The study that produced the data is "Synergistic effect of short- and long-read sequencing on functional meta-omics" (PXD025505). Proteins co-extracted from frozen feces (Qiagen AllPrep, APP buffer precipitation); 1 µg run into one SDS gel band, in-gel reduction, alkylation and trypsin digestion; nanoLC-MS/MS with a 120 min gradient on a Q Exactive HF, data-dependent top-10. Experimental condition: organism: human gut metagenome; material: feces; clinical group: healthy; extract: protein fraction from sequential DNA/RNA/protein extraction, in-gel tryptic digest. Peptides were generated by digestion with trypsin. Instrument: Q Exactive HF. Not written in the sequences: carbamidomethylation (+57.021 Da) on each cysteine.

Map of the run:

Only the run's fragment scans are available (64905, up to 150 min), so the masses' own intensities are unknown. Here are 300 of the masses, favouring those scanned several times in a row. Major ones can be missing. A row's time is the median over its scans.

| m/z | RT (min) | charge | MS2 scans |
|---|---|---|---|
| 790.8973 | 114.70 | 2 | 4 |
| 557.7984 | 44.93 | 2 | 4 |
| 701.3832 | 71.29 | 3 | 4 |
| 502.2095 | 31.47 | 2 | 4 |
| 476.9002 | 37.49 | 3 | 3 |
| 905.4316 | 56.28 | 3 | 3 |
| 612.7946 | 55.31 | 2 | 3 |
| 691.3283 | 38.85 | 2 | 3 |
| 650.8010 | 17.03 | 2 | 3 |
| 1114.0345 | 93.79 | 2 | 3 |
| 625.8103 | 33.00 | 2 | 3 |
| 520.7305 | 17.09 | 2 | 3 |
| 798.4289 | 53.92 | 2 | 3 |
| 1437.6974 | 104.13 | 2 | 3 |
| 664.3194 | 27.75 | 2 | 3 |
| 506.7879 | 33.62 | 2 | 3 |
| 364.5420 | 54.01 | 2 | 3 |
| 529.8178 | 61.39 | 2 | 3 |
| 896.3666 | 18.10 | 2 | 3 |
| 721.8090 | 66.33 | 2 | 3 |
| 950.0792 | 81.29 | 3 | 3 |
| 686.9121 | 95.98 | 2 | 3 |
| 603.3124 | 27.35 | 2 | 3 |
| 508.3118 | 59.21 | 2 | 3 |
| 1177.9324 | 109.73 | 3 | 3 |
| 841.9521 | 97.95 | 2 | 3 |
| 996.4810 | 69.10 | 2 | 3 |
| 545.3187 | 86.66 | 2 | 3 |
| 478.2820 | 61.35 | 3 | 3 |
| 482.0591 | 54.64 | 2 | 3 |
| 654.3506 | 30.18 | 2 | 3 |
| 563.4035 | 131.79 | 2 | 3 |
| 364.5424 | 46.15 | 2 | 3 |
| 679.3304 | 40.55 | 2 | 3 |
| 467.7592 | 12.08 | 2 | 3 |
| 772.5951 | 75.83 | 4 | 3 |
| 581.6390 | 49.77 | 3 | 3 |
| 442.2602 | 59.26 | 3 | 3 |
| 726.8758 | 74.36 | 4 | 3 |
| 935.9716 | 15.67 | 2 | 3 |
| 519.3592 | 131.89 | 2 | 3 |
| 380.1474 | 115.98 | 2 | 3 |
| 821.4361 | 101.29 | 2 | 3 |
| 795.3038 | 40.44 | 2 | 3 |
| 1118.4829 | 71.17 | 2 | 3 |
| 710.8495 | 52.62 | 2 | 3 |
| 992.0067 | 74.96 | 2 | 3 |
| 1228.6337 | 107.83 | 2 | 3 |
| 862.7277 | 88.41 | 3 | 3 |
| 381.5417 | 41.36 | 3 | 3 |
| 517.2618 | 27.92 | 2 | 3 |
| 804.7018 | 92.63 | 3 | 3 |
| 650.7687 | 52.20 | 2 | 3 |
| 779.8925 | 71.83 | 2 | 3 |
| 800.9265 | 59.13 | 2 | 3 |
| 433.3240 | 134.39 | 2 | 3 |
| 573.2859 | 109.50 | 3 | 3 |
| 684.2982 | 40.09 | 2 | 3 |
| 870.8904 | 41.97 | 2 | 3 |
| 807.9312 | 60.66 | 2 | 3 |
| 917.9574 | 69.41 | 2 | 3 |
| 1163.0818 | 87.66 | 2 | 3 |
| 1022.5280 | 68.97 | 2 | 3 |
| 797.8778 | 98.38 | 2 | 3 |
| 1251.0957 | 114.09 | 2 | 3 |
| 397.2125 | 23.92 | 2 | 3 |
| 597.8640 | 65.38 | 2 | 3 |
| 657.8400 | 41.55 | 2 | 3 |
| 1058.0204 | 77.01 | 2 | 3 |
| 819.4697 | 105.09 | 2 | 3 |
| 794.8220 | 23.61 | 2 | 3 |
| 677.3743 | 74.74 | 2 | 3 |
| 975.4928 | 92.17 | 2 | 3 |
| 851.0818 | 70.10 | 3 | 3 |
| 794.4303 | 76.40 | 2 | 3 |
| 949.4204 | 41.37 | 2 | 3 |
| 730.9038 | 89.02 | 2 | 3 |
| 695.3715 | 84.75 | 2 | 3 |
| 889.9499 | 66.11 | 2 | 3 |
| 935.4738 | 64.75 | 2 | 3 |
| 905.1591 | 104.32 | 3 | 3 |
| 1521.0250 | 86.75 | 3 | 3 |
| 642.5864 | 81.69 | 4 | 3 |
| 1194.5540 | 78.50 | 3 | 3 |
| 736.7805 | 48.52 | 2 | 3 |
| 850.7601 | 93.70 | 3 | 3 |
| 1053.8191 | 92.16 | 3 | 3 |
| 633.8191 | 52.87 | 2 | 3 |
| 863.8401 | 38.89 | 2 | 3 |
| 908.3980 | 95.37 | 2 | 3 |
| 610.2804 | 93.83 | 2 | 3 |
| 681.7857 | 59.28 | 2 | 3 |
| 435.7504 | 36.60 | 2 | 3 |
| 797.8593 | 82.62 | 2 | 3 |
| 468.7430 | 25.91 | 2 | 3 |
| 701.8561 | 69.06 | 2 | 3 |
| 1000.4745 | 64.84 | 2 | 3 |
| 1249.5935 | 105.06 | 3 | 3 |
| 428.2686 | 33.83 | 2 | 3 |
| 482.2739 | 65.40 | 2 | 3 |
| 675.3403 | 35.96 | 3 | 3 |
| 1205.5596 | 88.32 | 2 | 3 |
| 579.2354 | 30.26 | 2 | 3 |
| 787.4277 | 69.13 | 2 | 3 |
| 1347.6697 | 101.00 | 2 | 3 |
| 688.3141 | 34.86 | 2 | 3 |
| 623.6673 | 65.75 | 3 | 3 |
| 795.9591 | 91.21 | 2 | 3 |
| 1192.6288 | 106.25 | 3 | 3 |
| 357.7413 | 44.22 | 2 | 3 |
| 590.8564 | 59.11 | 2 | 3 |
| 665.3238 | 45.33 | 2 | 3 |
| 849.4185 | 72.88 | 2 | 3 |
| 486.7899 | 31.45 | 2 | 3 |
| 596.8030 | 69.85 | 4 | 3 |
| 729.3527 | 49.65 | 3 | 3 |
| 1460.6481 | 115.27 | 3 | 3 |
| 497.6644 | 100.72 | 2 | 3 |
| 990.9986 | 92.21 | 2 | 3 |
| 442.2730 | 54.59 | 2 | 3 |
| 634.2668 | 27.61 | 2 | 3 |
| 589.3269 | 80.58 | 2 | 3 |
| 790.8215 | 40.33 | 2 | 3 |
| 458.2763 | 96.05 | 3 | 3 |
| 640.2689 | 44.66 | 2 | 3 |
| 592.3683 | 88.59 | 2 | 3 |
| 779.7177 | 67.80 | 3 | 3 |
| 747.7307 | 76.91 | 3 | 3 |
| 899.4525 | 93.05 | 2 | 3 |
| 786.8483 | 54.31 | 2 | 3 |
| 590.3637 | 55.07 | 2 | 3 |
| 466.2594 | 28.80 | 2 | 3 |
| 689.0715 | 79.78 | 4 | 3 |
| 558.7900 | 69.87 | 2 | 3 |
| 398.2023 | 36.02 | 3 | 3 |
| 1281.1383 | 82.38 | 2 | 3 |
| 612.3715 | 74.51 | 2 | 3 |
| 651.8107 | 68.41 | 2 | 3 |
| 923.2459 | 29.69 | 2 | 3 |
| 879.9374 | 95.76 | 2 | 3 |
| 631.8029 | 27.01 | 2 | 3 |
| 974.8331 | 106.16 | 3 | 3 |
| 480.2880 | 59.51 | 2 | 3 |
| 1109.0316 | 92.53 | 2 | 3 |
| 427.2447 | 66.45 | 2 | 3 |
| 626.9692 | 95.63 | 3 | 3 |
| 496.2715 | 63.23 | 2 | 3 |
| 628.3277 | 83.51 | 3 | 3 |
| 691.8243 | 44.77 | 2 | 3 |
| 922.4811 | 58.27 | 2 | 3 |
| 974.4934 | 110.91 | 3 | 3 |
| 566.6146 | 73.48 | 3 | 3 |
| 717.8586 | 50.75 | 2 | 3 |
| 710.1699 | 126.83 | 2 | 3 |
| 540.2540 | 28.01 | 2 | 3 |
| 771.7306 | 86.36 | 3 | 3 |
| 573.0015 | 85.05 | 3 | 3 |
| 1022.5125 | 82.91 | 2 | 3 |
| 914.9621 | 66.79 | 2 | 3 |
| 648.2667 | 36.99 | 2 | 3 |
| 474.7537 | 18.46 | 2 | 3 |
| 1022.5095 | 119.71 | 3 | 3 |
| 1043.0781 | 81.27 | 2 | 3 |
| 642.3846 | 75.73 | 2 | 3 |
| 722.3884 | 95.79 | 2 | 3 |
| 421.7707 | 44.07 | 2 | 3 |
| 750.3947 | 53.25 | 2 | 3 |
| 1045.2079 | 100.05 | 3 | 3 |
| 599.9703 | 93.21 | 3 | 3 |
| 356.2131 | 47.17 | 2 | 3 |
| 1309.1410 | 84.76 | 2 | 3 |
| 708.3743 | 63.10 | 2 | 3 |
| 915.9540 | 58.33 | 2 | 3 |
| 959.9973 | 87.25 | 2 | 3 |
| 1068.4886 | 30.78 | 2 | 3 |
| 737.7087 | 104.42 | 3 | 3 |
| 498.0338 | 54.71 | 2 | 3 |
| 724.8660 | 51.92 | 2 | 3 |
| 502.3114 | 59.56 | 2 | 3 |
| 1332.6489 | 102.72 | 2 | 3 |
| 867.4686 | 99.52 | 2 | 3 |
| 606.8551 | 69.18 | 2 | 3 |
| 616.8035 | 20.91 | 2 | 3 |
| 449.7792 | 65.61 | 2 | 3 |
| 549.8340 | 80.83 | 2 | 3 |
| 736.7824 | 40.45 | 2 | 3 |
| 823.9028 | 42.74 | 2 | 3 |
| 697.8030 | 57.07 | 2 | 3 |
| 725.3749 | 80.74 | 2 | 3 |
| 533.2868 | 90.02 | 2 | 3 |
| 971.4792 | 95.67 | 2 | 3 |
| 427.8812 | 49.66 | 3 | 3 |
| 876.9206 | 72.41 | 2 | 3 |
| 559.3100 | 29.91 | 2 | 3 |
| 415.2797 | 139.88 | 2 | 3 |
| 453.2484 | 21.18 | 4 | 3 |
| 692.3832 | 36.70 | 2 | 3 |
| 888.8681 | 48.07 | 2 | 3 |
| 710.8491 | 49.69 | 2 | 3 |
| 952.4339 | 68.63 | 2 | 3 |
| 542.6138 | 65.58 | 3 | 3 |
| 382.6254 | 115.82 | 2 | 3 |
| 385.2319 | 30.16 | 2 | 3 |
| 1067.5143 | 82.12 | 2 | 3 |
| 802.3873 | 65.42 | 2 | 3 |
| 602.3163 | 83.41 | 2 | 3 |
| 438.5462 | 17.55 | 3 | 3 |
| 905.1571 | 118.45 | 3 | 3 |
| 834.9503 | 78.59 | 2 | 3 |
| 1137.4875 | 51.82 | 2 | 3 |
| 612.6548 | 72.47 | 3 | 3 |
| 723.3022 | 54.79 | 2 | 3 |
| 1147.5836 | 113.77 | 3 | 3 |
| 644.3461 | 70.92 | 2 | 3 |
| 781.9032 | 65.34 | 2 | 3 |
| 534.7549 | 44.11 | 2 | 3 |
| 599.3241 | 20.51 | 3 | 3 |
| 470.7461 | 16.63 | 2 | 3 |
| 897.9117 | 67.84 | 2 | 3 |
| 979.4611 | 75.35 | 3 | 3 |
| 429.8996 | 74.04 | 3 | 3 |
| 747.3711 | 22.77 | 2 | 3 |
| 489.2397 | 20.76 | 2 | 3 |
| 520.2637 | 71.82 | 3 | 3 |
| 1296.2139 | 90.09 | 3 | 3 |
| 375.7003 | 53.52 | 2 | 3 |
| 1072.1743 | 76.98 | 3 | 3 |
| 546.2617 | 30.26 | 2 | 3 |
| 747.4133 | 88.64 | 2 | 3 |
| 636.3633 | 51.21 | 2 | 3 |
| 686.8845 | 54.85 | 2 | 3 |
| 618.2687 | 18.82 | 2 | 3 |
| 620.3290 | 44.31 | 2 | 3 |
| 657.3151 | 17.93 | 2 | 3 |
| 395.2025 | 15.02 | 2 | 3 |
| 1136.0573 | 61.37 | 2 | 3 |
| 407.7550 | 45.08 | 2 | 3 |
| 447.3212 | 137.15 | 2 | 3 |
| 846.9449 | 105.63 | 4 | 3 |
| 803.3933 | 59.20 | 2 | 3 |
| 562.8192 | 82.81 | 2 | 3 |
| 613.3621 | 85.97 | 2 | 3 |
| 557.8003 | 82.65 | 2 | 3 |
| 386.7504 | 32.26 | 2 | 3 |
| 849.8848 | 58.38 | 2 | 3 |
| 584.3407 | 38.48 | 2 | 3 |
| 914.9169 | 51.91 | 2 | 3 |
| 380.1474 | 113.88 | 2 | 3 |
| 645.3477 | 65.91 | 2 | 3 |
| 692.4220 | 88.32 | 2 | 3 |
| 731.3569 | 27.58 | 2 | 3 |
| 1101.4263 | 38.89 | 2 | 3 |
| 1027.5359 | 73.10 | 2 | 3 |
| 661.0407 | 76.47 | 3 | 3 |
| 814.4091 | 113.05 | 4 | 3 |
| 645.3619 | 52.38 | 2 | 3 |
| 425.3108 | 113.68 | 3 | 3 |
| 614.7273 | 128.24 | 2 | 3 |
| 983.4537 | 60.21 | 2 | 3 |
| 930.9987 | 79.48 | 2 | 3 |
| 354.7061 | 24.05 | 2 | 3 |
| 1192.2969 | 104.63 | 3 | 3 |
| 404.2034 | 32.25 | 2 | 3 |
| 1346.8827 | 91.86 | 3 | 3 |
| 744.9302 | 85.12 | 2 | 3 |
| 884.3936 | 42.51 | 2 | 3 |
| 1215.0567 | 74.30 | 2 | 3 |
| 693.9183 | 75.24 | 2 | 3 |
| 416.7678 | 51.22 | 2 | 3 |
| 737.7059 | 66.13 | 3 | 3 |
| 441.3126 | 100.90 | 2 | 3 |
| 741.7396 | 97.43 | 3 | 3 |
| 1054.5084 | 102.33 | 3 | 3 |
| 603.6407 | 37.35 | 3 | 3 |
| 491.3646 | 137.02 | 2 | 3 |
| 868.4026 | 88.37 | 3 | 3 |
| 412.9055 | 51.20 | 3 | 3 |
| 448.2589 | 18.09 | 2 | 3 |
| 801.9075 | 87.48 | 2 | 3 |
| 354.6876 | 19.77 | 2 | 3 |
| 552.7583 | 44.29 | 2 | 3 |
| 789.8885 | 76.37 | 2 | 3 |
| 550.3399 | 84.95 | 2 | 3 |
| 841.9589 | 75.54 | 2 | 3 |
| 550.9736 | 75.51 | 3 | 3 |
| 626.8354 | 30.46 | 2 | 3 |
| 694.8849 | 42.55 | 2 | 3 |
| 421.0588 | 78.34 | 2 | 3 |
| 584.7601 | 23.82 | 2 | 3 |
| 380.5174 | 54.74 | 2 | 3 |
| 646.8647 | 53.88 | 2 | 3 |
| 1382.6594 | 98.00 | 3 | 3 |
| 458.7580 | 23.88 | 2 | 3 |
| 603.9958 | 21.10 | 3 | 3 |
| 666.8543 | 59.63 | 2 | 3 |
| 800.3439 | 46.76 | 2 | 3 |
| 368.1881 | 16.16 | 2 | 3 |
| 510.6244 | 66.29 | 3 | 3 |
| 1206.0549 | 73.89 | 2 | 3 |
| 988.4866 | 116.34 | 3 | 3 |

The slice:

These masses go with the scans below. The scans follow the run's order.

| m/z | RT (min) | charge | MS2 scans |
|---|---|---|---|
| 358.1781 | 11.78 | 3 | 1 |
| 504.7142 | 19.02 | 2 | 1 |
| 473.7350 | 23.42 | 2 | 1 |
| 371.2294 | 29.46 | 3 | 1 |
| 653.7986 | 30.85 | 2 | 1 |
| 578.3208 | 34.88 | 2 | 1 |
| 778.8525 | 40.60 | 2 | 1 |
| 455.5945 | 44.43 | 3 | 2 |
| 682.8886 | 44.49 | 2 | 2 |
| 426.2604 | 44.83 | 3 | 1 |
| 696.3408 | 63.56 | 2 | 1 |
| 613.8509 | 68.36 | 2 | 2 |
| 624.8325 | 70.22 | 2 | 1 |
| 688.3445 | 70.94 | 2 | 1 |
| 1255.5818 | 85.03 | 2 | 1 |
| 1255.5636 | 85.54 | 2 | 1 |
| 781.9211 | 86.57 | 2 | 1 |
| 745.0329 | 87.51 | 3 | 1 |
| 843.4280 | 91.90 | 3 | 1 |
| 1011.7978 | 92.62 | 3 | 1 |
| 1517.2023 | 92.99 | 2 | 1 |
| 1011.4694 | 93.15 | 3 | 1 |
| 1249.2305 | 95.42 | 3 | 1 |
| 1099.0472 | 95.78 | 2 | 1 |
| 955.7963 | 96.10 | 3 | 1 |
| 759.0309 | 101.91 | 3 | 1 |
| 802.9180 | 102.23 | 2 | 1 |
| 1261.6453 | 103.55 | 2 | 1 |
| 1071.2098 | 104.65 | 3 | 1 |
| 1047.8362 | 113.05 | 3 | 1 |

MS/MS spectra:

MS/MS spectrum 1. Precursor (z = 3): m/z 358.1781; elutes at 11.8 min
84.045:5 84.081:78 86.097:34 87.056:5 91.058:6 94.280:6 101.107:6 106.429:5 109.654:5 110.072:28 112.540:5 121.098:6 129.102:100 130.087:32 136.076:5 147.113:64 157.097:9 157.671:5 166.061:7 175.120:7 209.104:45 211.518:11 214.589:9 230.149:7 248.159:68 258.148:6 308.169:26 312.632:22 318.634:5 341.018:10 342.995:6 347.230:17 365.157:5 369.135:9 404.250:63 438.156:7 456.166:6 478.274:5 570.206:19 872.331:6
Annotated peaks: y(1)-H2O+ = 129.102, immonium K-NH3 = 84.081, y(2)+ = 248.159, y(1)+ = 147.113, y(4)+ = 404.250, b(2)+ = 209.104, y(1)-NH3+ = 130.087, immonium H = 110.072, b(5)+ = 570.206, y(3)+ = 347.230, b(3)+ = 369.135, int. VG = 157.097, b(4)-H2O+ = 438.156, y(2)-H2O+ = 230.149, b(4)+ = 456.166, immonium K = 101.107, immonium N = 87.056
ID: AHCSNVGVTK (almost certain)

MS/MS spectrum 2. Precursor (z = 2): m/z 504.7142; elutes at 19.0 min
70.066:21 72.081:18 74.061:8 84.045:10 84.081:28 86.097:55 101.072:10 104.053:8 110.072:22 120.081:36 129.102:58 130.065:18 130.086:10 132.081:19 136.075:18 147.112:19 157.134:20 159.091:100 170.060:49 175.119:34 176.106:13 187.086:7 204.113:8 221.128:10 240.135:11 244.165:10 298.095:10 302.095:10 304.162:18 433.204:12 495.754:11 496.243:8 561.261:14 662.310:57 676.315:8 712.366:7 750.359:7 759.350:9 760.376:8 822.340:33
Annotated peaks: immonium W = 159.091, y(5)+ = 662.310, y(1)+ = 175.119, y(6)+ = 822.340, y(2)+ = 304.162, y(4)+ = 561.261, y(3)+ = 433.204, immonium Q = 101.072, immonium E-H2O = 84.045, immonium T = 74.061
ID: WCTQEER (almost certain)

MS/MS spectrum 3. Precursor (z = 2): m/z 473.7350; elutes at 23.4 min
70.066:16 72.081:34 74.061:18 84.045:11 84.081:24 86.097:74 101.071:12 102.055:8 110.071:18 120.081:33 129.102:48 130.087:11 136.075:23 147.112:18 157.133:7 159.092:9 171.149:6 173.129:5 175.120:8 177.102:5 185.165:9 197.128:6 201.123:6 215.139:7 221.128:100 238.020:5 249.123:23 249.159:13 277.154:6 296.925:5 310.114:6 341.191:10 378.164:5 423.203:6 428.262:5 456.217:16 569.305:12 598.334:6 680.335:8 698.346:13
Annotated peaks: a(2)+ = 221.128, immonium L/I = 86.097, y(1)-H2O+ = 129.102, immonium F = 120.081, immonium K-NH3 = 84.081, b(2)+ = 249.123, y(1)+ = 147.112, a(1)+ = 74.061, immonium H = 110.071, y(4)+ = 456.217, y(6)+ = 698.346, y(5)+ = 569.305, immonium E-H2O = 84.045, y(1)-NH3+ = 130.087, y(3)+ = 341.191, y(6)-H2O+ = 680.335, immonium E = 102.055, int. N(deam)GH = 310.114, y(7)++ = 423.203, b(3)+ = 378.164
ID: TFEIN(deam)GHK (about even); else TFELN(deam)GHK (about even)

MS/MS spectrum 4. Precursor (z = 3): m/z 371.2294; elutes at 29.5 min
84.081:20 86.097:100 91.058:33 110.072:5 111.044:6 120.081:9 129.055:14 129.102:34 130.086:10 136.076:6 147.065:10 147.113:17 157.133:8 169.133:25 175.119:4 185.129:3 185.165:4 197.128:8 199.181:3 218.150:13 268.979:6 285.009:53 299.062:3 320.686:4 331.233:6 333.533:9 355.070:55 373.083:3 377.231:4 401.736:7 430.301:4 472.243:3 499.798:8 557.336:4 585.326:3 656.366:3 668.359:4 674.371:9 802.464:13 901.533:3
Annotated peaks: immonium L/I = 86.097, y(1)-H2O+ = 129.102, immonium K-NH3 = 84.081, y(1)+ = 147.113, y(7)+ = 802.464, y(2)+ = 218.150, y(1)-NH3+ = 130.086, y(9)+++ = 333.533, y(6)+ = 674.371, y(9)++ = 499.798, y(7)++ = 401.736, y(3)+ = 331.233, int. PVKEDV = 668.359, y(4)+ = 430.301, y(6)-H2O+ = 656.366, y(8)+ = 901.533
ID: LPVKEDVIAK (almost certain)

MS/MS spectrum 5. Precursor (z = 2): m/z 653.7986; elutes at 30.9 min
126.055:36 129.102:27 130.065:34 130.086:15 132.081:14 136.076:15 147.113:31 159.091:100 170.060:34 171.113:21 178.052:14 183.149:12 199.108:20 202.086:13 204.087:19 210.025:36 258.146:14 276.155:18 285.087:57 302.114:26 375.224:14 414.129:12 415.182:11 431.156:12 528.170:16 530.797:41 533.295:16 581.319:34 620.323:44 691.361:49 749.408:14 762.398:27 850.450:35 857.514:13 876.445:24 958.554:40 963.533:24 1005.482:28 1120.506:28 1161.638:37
Annotated peaks: immonium W = 159.091, y(7)+ = 691.361, y(6)+ = 620.323, y(1)+ = 147.113, y(10)+ = 1005.482, y(11)+ = 1120.506, y(1)-H2O+ = 129.102, y(8)+ = 762.398, b(2)+ = 302.114, y(9)+ = 876.445, y(2)+ = 276.155, y(5)+ = 533.295, b(4)-NH3+ = 528.170, y(1)-NH3+ = 130.086, y(2)-H2O+ = 258.146, y(3)+ = 375.224, b(3)+ = 431.156
ID: WDENAASGTVEK (almost certain)

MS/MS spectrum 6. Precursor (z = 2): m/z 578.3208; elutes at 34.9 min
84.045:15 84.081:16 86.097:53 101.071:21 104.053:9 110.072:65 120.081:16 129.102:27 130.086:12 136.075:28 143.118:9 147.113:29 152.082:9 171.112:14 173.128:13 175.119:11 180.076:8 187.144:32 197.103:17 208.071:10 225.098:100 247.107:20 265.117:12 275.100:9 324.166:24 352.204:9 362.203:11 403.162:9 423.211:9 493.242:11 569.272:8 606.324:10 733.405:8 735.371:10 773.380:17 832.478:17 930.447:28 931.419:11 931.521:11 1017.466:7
Annotated peaks: b(2)+ = 225.098, immonium H = 110.072, immonium L/I = 86.097, y(1)+ = 147.113, y(1)-H2O+ = 129.102, b(3)+ = 324.166, a(2)+ = 197.103, y(8)+ = 832.478, immonium K-NH3 = 84.081, y(1)-NH3+ = 130.086, y(7)+ = 733.405
ID: SHVVDSLSAIK (more likely than not)

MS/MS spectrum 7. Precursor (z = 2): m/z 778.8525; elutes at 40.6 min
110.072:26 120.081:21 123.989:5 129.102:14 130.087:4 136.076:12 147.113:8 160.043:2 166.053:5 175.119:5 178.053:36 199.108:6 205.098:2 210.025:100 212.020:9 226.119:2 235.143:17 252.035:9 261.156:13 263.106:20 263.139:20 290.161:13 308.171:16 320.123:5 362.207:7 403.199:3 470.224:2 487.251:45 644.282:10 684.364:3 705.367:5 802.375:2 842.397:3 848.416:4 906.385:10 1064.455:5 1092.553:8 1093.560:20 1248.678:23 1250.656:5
Annotated peaks: b(2)+ = 263.139, y(2)+ = 263.106, a(2)+ = 235.143, immonium Y = 136.076, y(8)+ = 906.385, b(3)+ = 362.207, y(2)-CH4SO+ = 199.108, y(10)+ = 1064.455, y(1)+ = 166.053
ID: YVVMSAPSKDDTPM(ox) (more likely than not)

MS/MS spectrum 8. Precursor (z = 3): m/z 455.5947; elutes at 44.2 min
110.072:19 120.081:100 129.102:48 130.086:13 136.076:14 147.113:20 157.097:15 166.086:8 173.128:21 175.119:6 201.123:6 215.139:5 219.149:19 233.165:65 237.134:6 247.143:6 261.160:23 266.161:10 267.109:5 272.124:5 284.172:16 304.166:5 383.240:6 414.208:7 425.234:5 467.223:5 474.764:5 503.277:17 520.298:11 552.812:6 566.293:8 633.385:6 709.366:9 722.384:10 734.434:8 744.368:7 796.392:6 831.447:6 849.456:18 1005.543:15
Annotated peaks: immonium F = 120.081, a(2)+ = 233.165, y(1)-H2O+ = 129.102, b(2)+ = 261.160, y(1)+ = 147.113, int. FV-CO = 219.149, immonium H = 110.072, y(7)+ = 849.456, y(9)++ = 503.277, y(2)+ = 284.172, int. VG = 157.097, y(9)+ = 1005.543, y(1)-NH3+ = 130.086, y(4)+ = 520.298, y(2)-H2O+ = 266.161, y(6)+ = 734.434, int. HV = 237.134, y(3)+ = 383.240, y(7)-H2O+ = 831.447, y(5)+ = 633.385, y(10)++ = 552.812, int. FV = 247.143, int. TI = 215.139, int. GVD = 272.124, int. DTIH = 467.223, y(8)++ = 474.764, y(7)++ = 425.234, int. FVG = 304.166
ID: LFVGVDTIHVHK (almost certain)

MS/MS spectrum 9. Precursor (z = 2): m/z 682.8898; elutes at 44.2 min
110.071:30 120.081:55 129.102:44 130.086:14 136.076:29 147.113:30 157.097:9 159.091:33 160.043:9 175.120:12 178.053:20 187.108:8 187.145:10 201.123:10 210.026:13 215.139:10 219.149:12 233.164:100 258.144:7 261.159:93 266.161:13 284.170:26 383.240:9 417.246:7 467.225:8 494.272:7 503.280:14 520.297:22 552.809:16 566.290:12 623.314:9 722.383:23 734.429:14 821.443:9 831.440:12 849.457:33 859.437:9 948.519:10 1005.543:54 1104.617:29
Same neutral mass as scan 8, in a different charge state and at about the same time. Recurring here: scan 8's y(2)+, y(3)+, y(4)+, y(6)+, y(7)+, y(9)+, y(9)++ and y(10)++.
Annotated peaks: a(2)+ = 233.164, b(2)+ = 261.159, immonium F = 120.081, y(9)+ = 1005.543, y(1)-H2O+ = 129.102, y(7)+ = 849.457, y(1)+ = 147.113, immonium H = 110.071, y(10)+ = 1104.617, y(2)+ = 284.170, y(4)+ = 520.297, y(10)++ = 552.809, y(6)+ = 734.429, y(1)-NH3+ = 130.086, y(9)++ = 503.280, y(2)-H2O+ = 266.161, y(7)-H2O+ = 831.440, int. TI-CO = 187.145, y(8)+ = 948.519, int. TI = 215.139, y(3)+ = 383.240, int. VG = 157.097, int. DTIH = 467.225, y(9)-H2O++ = 494.272, b(4)+ = 417.246
ID: LFVGVDTIHVHK (almost certain)

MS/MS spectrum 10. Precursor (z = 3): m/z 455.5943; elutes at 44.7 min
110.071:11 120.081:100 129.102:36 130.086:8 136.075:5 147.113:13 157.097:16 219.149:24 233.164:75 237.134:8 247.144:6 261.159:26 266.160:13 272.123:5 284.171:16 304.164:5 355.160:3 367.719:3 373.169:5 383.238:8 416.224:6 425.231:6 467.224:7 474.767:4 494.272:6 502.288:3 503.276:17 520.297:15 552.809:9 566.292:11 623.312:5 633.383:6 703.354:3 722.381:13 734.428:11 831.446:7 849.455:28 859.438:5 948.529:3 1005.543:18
Same precursor as scan 8. The peaks in common include scan 8's y(5)+, y(6)+, y(7)+, y(7)++, y(8)++, y(9)+, y(9)++ and y(10)++.
Annotated peaks: immonium F = 120.081, a(2)+ = 233.164, y(1)-H2O+ = 129.102, y(7)+ = 849.455, b(2)+ = 261.159, int. FV-CO = 219.149, y(9)+ = 1005.543, y(9)++ = 503.276, y(2)+ = 284.171, int. VG = 157.097, y(4)+ = 520.297, y(2)-H2O+ = 266.160, y(1)+ = 147.113, immonium H = 110.071, y(6)+ = 734.428, y(10)++ = 552.809, y(1)-NH3+ = 130.086, y(3)+ = 383.238, int. HV = 237.134, y(7)-H2O+ = 831.446, int. DTIH = 467.224, int. FV = 247.144, y(7)++ = 425.231, y(5)+ = 633.383, y(9)-H2O++ = 494.272, y(7)-H2O++ = 416.224, int. GVD = 272.123, int. FVG = 304.164, int. GVDT = 373.169, y(8)++ = 474.767, y(8)+ = 948.529, y(6)++ = 367.719, y(4)-H2O+ = 502.288
ID: LFVGVDTIHVHK (almost certain)

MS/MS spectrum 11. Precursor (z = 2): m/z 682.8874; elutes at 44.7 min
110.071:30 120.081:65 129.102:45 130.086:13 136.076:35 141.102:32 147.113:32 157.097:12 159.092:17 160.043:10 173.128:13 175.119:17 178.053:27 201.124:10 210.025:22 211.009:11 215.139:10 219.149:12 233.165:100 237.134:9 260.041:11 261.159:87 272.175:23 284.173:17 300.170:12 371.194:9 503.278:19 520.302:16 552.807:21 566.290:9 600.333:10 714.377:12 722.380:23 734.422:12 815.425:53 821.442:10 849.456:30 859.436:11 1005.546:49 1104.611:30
The same neutral mass as scan 10, at another charge and at about the same time. The peaks in common include that scan's y(1)+, y(2)+, y(4)+, y(6)+, y(7)+, y(9)+, y(9)++ and y(10)++.
Annotated peaks: a(2)+ = 233.165, b(2)+ = 261.159, immonium F = 120.081, y(9)+ = 1005.546, y(1)-H2O+ = 129.102, y(1)+ = 147.113, immonium H = 110.071, y(7)+ = 849.456, y(10)+ = 1104.611, y(10)++ = 552.807, y(9)++ = 503.278, y(2)+ = 284.173, y(4)+ = 520.302, y(1)-NH3+ = 130.086, y(6)+ = 734.422, b(7)-H2O+ = 714.377, int. VG = 157.097, int. TI = 215.139, int. VGVD = 371.194, int. HV = 237.134
ID: LFVGVDTIHVHK (almost certain)

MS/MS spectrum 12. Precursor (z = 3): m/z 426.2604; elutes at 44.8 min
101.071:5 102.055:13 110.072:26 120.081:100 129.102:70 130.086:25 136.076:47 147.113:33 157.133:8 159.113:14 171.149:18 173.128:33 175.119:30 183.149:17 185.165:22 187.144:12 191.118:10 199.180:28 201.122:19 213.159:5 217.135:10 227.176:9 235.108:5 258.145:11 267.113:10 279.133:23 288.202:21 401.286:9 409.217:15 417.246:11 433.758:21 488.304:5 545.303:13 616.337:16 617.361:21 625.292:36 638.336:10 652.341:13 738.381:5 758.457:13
Annotated peaks: y(1)-H2O+ = 129.102, y(1)+ = 147.113, a(2)+ = 173.128, immonium H = 110.072, y(1)-NH3+ = 130.086, y(7)++ = 433.758, b(2)+ = 201.122, immonium E = 102.055, y(2)-H2O+ = 258.145, y(4)+ = 488.304, immonium Q = 101.071
ID: LSPIHQILVEK (highly likely)

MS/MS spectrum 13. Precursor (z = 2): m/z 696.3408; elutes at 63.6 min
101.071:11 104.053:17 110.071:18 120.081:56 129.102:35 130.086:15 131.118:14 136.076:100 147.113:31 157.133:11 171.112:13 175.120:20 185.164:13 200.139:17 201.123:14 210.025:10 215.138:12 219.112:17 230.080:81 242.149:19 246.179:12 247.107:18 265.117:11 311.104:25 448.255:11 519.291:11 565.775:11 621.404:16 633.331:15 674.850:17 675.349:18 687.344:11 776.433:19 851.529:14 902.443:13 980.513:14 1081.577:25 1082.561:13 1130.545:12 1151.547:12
Annotated peaks: immonium Y = 136.076, immonium F = 120.081, y(1)-H2O+ = 129.102, y(1)+ = 147.113, b(2)+ = 311.104, y(11)+ = 1081.577, int. VAA = 242.149, y(8)+ = 776.433, b(2)-CH4SO+ = 247.107, immonium M = 104.053, y(1)-NH3+ = 130.086, int. TV = 201.123, y(10)+ = 980.513, int. VA = 171.112, y(2)+ = 246.179, y(4)+ = 448.255, y(5)+ = 519.291, prec-H2O++ = 687.344
ID: YM(ox)TGFGTVAAMVK (almost certain)

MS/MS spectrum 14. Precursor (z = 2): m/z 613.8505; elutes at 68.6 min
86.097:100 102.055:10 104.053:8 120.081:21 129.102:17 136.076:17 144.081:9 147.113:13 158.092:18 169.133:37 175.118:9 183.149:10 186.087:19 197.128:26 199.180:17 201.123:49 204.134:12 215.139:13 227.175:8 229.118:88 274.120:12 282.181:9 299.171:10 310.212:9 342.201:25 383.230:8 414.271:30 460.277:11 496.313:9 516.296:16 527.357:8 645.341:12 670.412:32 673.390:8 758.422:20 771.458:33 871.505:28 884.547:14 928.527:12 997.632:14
Annotated peaks: immonium L/I = 86.097, y(4)+ = 414.271, b(2)+ = 186.087, a(2)+ = 158.092, y(1)-H2O+ = 129.102, y(1)+ = 147.113, y(2)+ = 204.134, y(8)+ = 928.527, b(3)+ = 299.171, y(5)+ = 527.357
ID: NAICLQLPIGK (almost certain)

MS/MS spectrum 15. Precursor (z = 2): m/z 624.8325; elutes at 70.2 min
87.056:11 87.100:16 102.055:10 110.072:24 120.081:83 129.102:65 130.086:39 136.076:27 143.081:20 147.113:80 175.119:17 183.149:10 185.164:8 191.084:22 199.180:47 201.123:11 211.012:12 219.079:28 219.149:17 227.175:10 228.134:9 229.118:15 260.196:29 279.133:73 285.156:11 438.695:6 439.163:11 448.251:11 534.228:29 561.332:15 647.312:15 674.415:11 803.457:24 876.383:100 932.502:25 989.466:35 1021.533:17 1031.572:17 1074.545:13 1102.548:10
Annotated peaks: b(8)+ = 876.383, immonium F = 120.081, y(1)+ = 147.113, y(1)-H2O+ = 129.102, y(1)-NH3+ = 130.086, b(9)+ = 989.466, y(2)+ = 260.196, b(6)+ = 647.312, immonium N = 87.056, b(3)+ = 285.156, b(10)+ = 1102.548
ID: IGNSFQNDIIK (more likely than not)

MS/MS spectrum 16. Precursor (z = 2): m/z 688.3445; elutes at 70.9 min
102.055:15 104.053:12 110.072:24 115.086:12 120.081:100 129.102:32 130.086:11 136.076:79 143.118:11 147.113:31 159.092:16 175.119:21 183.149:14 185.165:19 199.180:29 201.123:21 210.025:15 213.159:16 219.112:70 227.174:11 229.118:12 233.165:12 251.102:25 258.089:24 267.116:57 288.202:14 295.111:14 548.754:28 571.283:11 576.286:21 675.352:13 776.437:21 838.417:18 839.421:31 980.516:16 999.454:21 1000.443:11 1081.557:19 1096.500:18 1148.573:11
Compared with scan 13, this peptide measures about 15.99 Da lighter. Shared peaks include that scan's y(1)+, y(8)+, y(10)+ and y(11)+. Moved by the same mass: scan 13's b(2)+ to 295.111.
Annotated peaks: immonium F = 120.081, immonium Y = 136.076, a(2)+ = 267.116, y(1)-H2O+ = 129.102, y(1)+ = 147.113, b(10)+ = 999.454, y(8)+ = 776.437, y(11)+ = 1081.557, y(10)+ = 980.516, b(2)+ = 295.111, immonium M = 104.053, y(1)-NH3+ = 130.086
ID: YMTGFGTVAAMVK (highly likely)

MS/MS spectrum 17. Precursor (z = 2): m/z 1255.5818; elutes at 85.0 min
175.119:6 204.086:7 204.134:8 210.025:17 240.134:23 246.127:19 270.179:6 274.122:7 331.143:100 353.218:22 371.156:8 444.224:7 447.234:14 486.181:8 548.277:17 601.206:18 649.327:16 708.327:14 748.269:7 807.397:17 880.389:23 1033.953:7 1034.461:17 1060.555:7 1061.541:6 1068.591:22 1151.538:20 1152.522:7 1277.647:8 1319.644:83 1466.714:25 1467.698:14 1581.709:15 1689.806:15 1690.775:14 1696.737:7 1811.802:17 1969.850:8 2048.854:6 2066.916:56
Annotated peaks: b(3)+ = 331.143, y(13)+ = 1319.644, y(20)+ = 2066.916, y(14)+ = 1466.714, y(8)+ = 880.389, y(11)+ = 1151.538, int. CL-CO = 246.127, int. PSADDD = 601.206, y(5)+ = 548.277, y(17)+ = 1811.802, y(6)+ = 649.327, y(15)+ = 1581.709, y(4)+ = 447.234, int. PSAD = 371.156, y(2)+ = 204.134, y(19)+ = 1969.850, int. PSADD = 486.181, y(16)+ = 1696.737, y(20)++ = 1033.953, b(4)+ = 444.224, int. CL = 274.122, y(20)-H2O+ = 2048.854
ID: AVCLPSADDDFPAGTLCATTGWGK (highly likely)

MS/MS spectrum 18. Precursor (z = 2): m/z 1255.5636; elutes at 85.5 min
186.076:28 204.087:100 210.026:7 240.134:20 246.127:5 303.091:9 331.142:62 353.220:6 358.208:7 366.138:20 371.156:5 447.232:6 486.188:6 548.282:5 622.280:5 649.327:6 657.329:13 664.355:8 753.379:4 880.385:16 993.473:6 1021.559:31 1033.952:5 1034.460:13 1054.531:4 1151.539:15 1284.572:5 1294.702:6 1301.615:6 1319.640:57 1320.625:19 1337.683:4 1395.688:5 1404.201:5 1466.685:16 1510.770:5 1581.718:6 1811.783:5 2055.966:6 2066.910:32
Same precursor as scan 17. Recurring here: that scan's y(8)+, y(11)+, y(13)+, y(14)+, y(15)+, y(17)+, y(20)+ and y(20)++.
Annotated peaks: b(3)+ = 331.142, y(13)+ = 1319.640, y(20)+ = 2066.910, y(8)+ = 880.385, y(14)+ = 1466.685, y(11)+ = 1151.539, y(4)+ = 447.232, y(6)+ = 649.327, y(15)+ = 1581.718, y(9)+ = 993.473, y(13)-H2O+ = 1301.615, y(17)+ = 1811.783, y(20)++ = 1033.952, int. PSAD = 371.156, y(5)+ = 548.282
ID: AVCLPSADDDFPAGTLCATTGWGK (almost certain)

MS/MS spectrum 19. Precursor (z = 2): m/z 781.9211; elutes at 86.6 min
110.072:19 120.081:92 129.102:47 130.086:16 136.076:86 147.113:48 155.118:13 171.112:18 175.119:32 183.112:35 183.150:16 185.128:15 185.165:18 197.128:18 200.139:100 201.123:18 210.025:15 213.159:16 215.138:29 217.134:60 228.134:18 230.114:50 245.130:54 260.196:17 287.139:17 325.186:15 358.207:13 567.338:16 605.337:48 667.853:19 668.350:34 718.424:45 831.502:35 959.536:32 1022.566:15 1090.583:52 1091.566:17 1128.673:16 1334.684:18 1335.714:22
Annotated peaks: a(2)+ = 200.139, immonium F = 120.081, y(9)+ = 1090.583, y(1)+ = 147.113, y(1)-H2O+ = 129.102, y(11)++ iso1 = 668.350, y(8)+ = 959.536, y(11)++ = 667.853, b(2)+ = 228.134, y(2)+ = 260.196, y(1)-NH3+ = 130.086, b(3)+ = 325.186
ID: NLPFMTQDELLIK isolated at M+1 (almost certain)

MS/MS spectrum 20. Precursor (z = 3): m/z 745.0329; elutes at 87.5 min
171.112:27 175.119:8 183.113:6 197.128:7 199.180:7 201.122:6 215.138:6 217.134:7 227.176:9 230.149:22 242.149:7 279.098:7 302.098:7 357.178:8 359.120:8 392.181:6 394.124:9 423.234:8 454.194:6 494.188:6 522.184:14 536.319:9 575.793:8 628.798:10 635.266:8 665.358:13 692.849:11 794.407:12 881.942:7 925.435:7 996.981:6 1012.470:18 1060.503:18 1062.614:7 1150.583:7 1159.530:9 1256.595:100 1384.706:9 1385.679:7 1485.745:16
Annotated peaks: y(10)+ = 1256.595, b(2)+ = 171.112, int. TK = 230.149, y(18)++ = 1060.503, y(8)+ = 1012.470, y(12)+ = 1485.745, y(5)+ = 665.358, y(6)+ = 794.407, y(11)++ = 692.849, y(10)++ = 628.798, y(9)+ = 1159.530, y(4)+ = 536.319, int. DDY = 394.124, y(11)+ = 1384.706, b(4)+ = 357.178, int. GADD = 359.120, y(3)+ = 423.234, y(1)+ = 175.119, b(6)+ = 635.266, b(3)+ = 242.149, int. IT-H2O = 197.128, int. DY = 279.098, y(7)+ = 925.435, int. ADD = 302.098, b(5)-H2O+ = 454.194, int. DYI = 392.181, int. IT = 215.138
ID: IGADDYITKPFSMEELTFR (almost certain)

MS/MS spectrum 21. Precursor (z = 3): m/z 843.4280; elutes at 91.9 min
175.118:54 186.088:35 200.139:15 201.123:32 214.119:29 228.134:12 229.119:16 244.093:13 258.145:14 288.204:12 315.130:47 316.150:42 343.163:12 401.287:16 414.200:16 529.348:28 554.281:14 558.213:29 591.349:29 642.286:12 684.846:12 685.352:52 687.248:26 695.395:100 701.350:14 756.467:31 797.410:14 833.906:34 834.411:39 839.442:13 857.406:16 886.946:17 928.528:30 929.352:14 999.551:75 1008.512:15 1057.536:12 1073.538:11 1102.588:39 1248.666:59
Annotated peaks: y(6)+ = 695.395, y(11)+ = 1248.666, b(3)+ = 315.130, b(2)+ = 186.088, y(15)++ = 886.946, b(4)+ = 414.200, int. PELVD = 554.281, y(18)++ = 1057.536, int. NEV = 343.163
ID: ANEVVEIFTEFPELVDPHTGRK isolated at M+1 (highly likely)

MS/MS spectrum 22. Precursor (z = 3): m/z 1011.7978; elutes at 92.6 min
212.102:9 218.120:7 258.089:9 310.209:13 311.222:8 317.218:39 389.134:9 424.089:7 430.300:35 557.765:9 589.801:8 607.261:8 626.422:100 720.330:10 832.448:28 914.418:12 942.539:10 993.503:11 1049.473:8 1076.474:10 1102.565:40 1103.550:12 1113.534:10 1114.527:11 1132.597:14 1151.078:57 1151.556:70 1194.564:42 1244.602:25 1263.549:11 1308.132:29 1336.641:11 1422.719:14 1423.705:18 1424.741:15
Annotated peaks: y(6)+ = 626.422, y(10)+ = 1102.565, y(3)+ = 317.218, y(4)+ = 430.300, int. PVI = 310.209, int. PCSVYL = 720.330, y(9)+ = 942.539
ID: MVPCSVYLEGEYGESDICCGVPVILGK isolated at M+2 (about even)

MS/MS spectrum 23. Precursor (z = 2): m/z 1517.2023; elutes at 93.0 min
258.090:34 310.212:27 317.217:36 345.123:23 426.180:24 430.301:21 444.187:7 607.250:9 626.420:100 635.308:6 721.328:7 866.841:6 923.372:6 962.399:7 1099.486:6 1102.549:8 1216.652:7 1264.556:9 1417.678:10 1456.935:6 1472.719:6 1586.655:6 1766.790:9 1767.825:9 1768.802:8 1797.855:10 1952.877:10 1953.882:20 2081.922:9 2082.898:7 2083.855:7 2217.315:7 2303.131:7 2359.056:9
Annotated peaks: y(6)+ = 626.420, y(3)+ = 317.217, int. PVI = 310.212, int. PCS = 345.123, y(4)+ = 430.301, y(18)+ iso1 = 1953.882, y(18)+ = 1952.877, y(19)+ = 2081.922, int. PCSVY = 607.250, y(10)+ = 1102.549, int. VPCS = 444.187
ID: MVPCSVYLEGEYGESDICCGVPVILGK isolated at M+2 (about even)

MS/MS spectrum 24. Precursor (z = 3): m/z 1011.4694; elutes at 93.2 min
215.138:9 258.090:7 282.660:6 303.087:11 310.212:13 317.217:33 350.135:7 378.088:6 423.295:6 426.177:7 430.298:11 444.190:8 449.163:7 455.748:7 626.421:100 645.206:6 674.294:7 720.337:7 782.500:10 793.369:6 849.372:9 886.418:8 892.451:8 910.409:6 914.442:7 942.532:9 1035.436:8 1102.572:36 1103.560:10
Annotated peaks: y(6)+ = 626.421, y(10)+ = 1102.572, y(3)+ = 317.217, int. PVI = 310.212, y(4)+ = 430.298, y(8)+ = 782.500, y(9)+ = 942.532, int. VPCS = 444.190, b(6)+ = 674.294, int. GEY = 350.135, int. PC = 258.090, int. PCSVYL = 720.337, y(15)-H2O++ = 793.369, int. PVIL = 423.295, int. CCG = 378.088
ID: MVPCSVYLEGEYGESDICCGVPVILGK isolated at M+1 (highly likely)

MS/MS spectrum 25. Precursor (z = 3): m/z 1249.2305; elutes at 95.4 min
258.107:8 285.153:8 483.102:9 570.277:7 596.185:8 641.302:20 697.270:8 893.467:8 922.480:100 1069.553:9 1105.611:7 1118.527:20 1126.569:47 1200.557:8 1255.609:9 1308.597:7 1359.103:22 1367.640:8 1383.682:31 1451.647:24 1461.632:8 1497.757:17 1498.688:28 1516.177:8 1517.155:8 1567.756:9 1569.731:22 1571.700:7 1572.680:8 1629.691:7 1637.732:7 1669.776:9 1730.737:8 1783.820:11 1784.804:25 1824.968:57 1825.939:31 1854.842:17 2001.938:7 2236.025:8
Annotated peaks: y(8)+ = 922.480, y(10)+ = 1126.569, y(12)+ = 1383.682, y(13)+ = 1498.688, y(25)++ = 1451.647, y(14)+ = 1569.731, y(5)+ = 641.302, y(20)++ = 1118.527, y(17)+ = 1854.842, y(16)+ = 1783.820, y(11)+ = 1255.609, y(9)+ = 1069.553, y(20)+ = 2236.025, b(4)+ = 285.153, int. QE = 258.107, y(26)++ = 1516.177, b(8)-NH3+ = 697.270, y(30)++ = 1730.737, b(31)-H2O++ = 1629.691, y(18)+ = 2001.938, y(27)-H2O++ = 1571.700, y(28)++ = 1637.732, y(4)+ = 570.277
ID: AAAAGENEEWTTDYPHFADVADQEGFPAIATMYR isolated at M+1 (almost certain)

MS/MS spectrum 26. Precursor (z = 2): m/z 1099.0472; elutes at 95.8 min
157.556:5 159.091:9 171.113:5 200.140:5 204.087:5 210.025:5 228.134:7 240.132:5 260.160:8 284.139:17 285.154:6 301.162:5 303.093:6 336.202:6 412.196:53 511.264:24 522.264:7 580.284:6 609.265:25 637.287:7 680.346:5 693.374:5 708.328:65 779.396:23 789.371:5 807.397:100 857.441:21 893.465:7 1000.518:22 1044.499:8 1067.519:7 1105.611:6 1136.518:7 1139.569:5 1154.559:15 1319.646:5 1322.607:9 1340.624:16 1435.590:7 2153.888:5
Annotated peaks: b(8)+ = 807.397, b(7)+ = 708.328, int. PWQ = 412.196, int. PWQV = 511.264, y(7)+ = 857.441, int. WP = 284.139, b(12)+ = 1340.624, b(11)+ = 1154.559, b(12)-H2O+ = 1322.607, immonium W = 159.091, y(2)+ = 260.160, b(5)+ = 522.264, b(10)+ = 1067.519, int. QV = 228.134, b(6)+ = 637.287, b(3)+ = 336.202, int. AV = 171.113, int. QV-CO = 200.140
ID: VVHGEDAVPYSWPWQVSLQ (almost certain)

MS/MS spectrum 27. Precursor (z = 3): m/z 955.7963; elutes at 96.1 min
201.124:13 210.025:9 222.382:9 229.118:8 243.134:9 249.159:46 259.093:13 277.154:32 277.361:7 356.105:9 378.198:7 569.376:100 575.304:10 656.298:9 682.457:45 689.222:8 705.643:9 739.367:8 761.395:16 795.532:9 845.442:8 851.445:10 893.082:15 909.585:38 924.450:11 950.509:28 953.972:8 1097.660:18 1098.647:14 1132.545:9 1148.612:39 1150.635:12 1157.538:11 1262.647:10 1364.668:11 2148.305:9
Annotated peaks: y(5)+ = 569.376, a(2)+ = 249.159, y(6)+ = 682.457, y(8)+ = 909.585, b(2)+ = 277.154, y(17)++ = 950.509, y(10)+ = 1097.660, int. EE = 259.093, int. LE = 243.134, int. PNSKND = 656.298, a(3)+ = 378.198
ID: YLEEDEADPNSKNDFGMNIIPALLR isolated at M+1 (more likely than not); else YLEEDEADPDSKNDFGMNIIPALLR (less likely)

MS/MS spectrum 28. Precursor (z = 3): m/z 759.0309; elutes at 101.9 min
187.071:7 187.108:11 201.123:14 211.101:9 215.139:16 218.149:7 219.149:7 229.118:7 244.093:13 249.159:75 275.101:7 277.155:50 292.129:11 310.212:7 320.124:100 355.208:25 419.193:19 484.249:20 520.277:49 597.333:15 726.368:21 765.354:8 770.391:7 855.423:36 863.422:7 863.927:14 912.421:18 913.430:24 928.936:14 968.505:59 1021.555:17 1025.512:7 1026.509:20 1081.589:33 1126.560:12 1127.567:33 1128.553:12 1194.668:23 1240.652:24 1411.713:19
Annotated peaks: b(3)+ = 320.124, y(8)+ = 968.505, y(7)+ = 855.423, y(9)+ = 1081.589, y(3)+ = 355.208, y(10)+ = 1194.668, y(6)+ = 726.368, y(4)+ = 484.249, b(4)+ = 419.193, y(12)+ = 1411.713, y(5)+ = 597.333, y(16)++ iso1 = 863.927, y(17)++ = 928.936, y(2)-NH3+ = 201.123, int. GEG = 244.093, a(3)+ = 292.129, y(16)++ = 863.422, y(14)++ = 770.391, y(2)+ = 218.149, int. GE = 187.071
ID: DGFVMGEGAGCLILEELEHAK (almost certain)

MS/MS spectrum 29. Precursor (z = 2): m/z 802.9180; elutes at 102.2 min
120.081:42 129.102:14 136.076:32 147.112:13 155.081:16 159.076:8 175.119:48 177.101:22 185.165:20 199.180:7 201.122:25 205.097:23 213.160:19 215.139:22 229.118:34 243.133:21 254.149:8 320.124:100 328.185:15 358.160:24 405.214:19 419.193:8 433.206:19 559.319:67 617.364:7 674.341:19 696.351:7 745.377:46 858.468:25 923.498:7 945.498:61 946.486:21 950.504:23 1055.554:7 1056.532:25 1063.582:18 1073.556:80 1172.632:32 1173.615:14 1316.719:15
Annotated peaks: b(3)+ = 320.124, y(10)+ = 1073.556, y(5)+ = 559.319, y(9)+ = 945.498, y(1)+ = 175.119, y(7)+ = 745.377, immonium F = 120.081, int. DL = 229.118, y(11)+ = 1172.632, y(10)-NH3+ = 1056.532, int. SI = 201.122, y(8)+ = 858.468, b(2)+ = 205.097, a(2)+ = 177.101, int. LV-CO = 185.165, int. LV = 213.160, y(6)+ = 674.341, a(4)+ = 405.214, b(4)+ = 433.206, int. DLV = 328.185, y(10)-H2O+ = 1055.554
ID: GFDLVQSIADGLVDR (almost certain)

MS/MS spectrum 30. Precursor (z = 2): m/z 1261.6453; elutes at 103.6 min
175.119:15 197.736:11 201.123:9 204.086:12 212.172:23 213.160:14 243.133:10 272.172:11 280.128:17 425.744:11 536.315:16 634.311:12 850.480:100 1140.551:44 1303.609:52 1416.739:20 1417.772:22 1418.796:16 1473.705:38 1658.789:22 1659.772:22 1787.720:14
Annotated peaks: y(10)+ = 1303.609, y(9)+ = 1140.551, y(12)+ = 1473.705, y(14)+ = 1658.789, y(4)+ = 536.315, y(1)+ = 175.119, b(2)+ = 213.160, y(5)-NH3+ = 634.311
ID: LVLATTTYNAGIYPFMNDFITR isolated at M+1 (highly likely)

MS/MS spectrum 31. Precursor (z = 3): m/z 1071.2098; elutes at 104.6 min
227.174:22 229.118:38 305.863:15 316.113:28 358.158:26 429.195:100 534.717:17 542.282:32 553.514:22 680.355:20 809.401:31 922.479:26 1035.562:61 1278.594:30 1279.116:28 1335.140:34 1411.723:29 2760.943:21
Annotated peaks: b(4)+ = 429.195, y(9)+ = 1035.562, b(2)+ = 229.118, y(24)++ = 1335.140, b(5)+ = 542.282, y(7)+ = 809.401, y(23)++ = 1278.594, int. DEA = 316.113, y(8)+ = 922.479, b(3)+ = 358.158, int. LL = 227.174, y(6)+ = 680.355
ID: LDEALLSQDSAADDDKIDIFLIEADYALK isolated at M+1 (highly likely)

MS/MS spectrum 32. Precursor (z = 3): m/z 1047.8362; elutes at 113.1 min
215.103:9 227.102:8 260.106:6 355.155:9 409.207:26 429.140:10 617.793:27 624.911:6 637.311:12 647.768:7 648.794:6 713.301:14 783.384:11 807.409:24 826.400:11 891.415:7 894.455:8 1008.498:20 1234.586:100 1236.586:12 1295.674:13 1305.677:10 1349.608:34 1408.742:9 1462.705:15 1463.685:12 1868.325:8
Annotated peaks: y(11)+ = 1234.586, y(12)+ = 1349.608, y(11)++ = 617.793, y(3)+ = 409.207, y(7)+ = 807.409, y(9)+ = 1008.498, y(13)+ = 1462.705, y(5)+ = 637.311, b(8)-H2O+ = 783.384, b(4)-H2O+ = 355.155, b(2)+ = 215.103, int. PE = 227.102, y(8)+ = 894.455
ID: DVGTIDSLWEANM(ox)EVLDPENSGIDIFDK isolated at M+3 (more likely than not); else DVGTIDSLWEAN(deam)M(ox)EVLDPENSGIDIFDK isolated at M+2 (less likely)

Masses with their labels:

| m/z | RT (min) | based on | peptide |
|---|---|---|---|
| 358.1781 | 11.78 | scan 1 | AHCSNVGVTK |
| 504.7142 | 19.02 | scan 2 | WCTQEER |
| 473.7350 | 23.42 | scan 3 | TFEIN(deam)GHK (I or L uncertain) |
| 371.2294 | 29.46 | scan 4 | LPVKEDVIAK |
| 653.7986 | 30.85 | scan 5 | WDENAASGTVEK |
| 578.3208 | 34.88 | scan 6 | SHVVDSLSAIK (uncertain) |
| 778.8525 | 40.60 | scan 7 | YVVMSAPSKDDTPM(ox) (uncertain) |
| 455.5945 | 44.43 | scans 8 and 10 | LFVGVDTIHVHK |
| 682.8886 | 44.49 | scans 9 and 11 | LFVGVDTIHVHK |
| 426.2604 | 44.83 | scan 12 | LSPIHQILVEK |
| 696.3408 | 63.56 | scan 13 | YM(ox)TGFGTVAAMVK |
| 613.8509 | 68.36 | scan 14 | NAICLQLPIGK |
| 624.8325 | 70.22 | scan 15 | IGNSFQNDIIK (uncertain) |
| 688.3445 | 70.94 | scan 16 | YMTGFGTVAAMVK |
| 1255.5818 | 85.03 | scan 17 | AVCLPSADDDFPAGTLCATTGWGK |
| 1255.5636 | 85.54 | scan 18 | AVCLPSADDDFPAGTLCATTGWGK |
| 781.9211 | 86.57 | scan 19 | NLPFMTQDELLIK isolated at M+1 |
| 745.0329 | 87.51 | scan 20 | IGADDYITKPFSMEELTFR |
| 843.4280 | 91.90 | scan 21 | ANEVVEIFTEFPELVDPHTGRK isolated at M+1 |
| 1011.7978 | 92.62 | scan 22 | MVPCSVYLEGEYGESDICCGVPVILGK isolated at M+2 (uncertain) |
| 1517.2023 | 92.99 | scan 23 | MVPCSVYLEGEYGESDICCGVPVILGK isolated at M+2 (uncertain) |
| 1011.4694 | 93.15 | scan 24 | MVPCSVYLEGEYGESDICCGVPVILGK isolated at M+1 |
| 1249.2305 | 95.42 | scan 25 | AAAAGENEEWTTDYPHFADVADQEGFPAIATMYR isolated at M+1 |
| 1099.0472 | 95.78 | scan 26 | VVHGEDAVPYSWPWQVSLQ |
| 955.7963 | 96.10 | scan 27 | YLEEDEADPNSKNDFGMNIIPALLR isolated at M+1 (uncertain) |
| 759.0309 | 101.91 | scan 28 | DGFVMGEGAGCLILEELEHAK |
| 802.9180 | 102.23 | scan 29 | GFDLVQSIADGLVDR |
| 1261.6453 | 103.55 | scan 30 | LVLATTTYNAGIYPFMNDFITR isolated at M+1 |
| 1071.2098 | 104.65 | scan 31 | LDEALLSQDSAADDDKIDIFLIEADYALK isolated at M+1 |
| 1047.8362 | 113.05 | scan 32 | DVGTIDSLWEANM(ox)EVLDPENSGIDIFDK isolated at M+3 (uncertain) |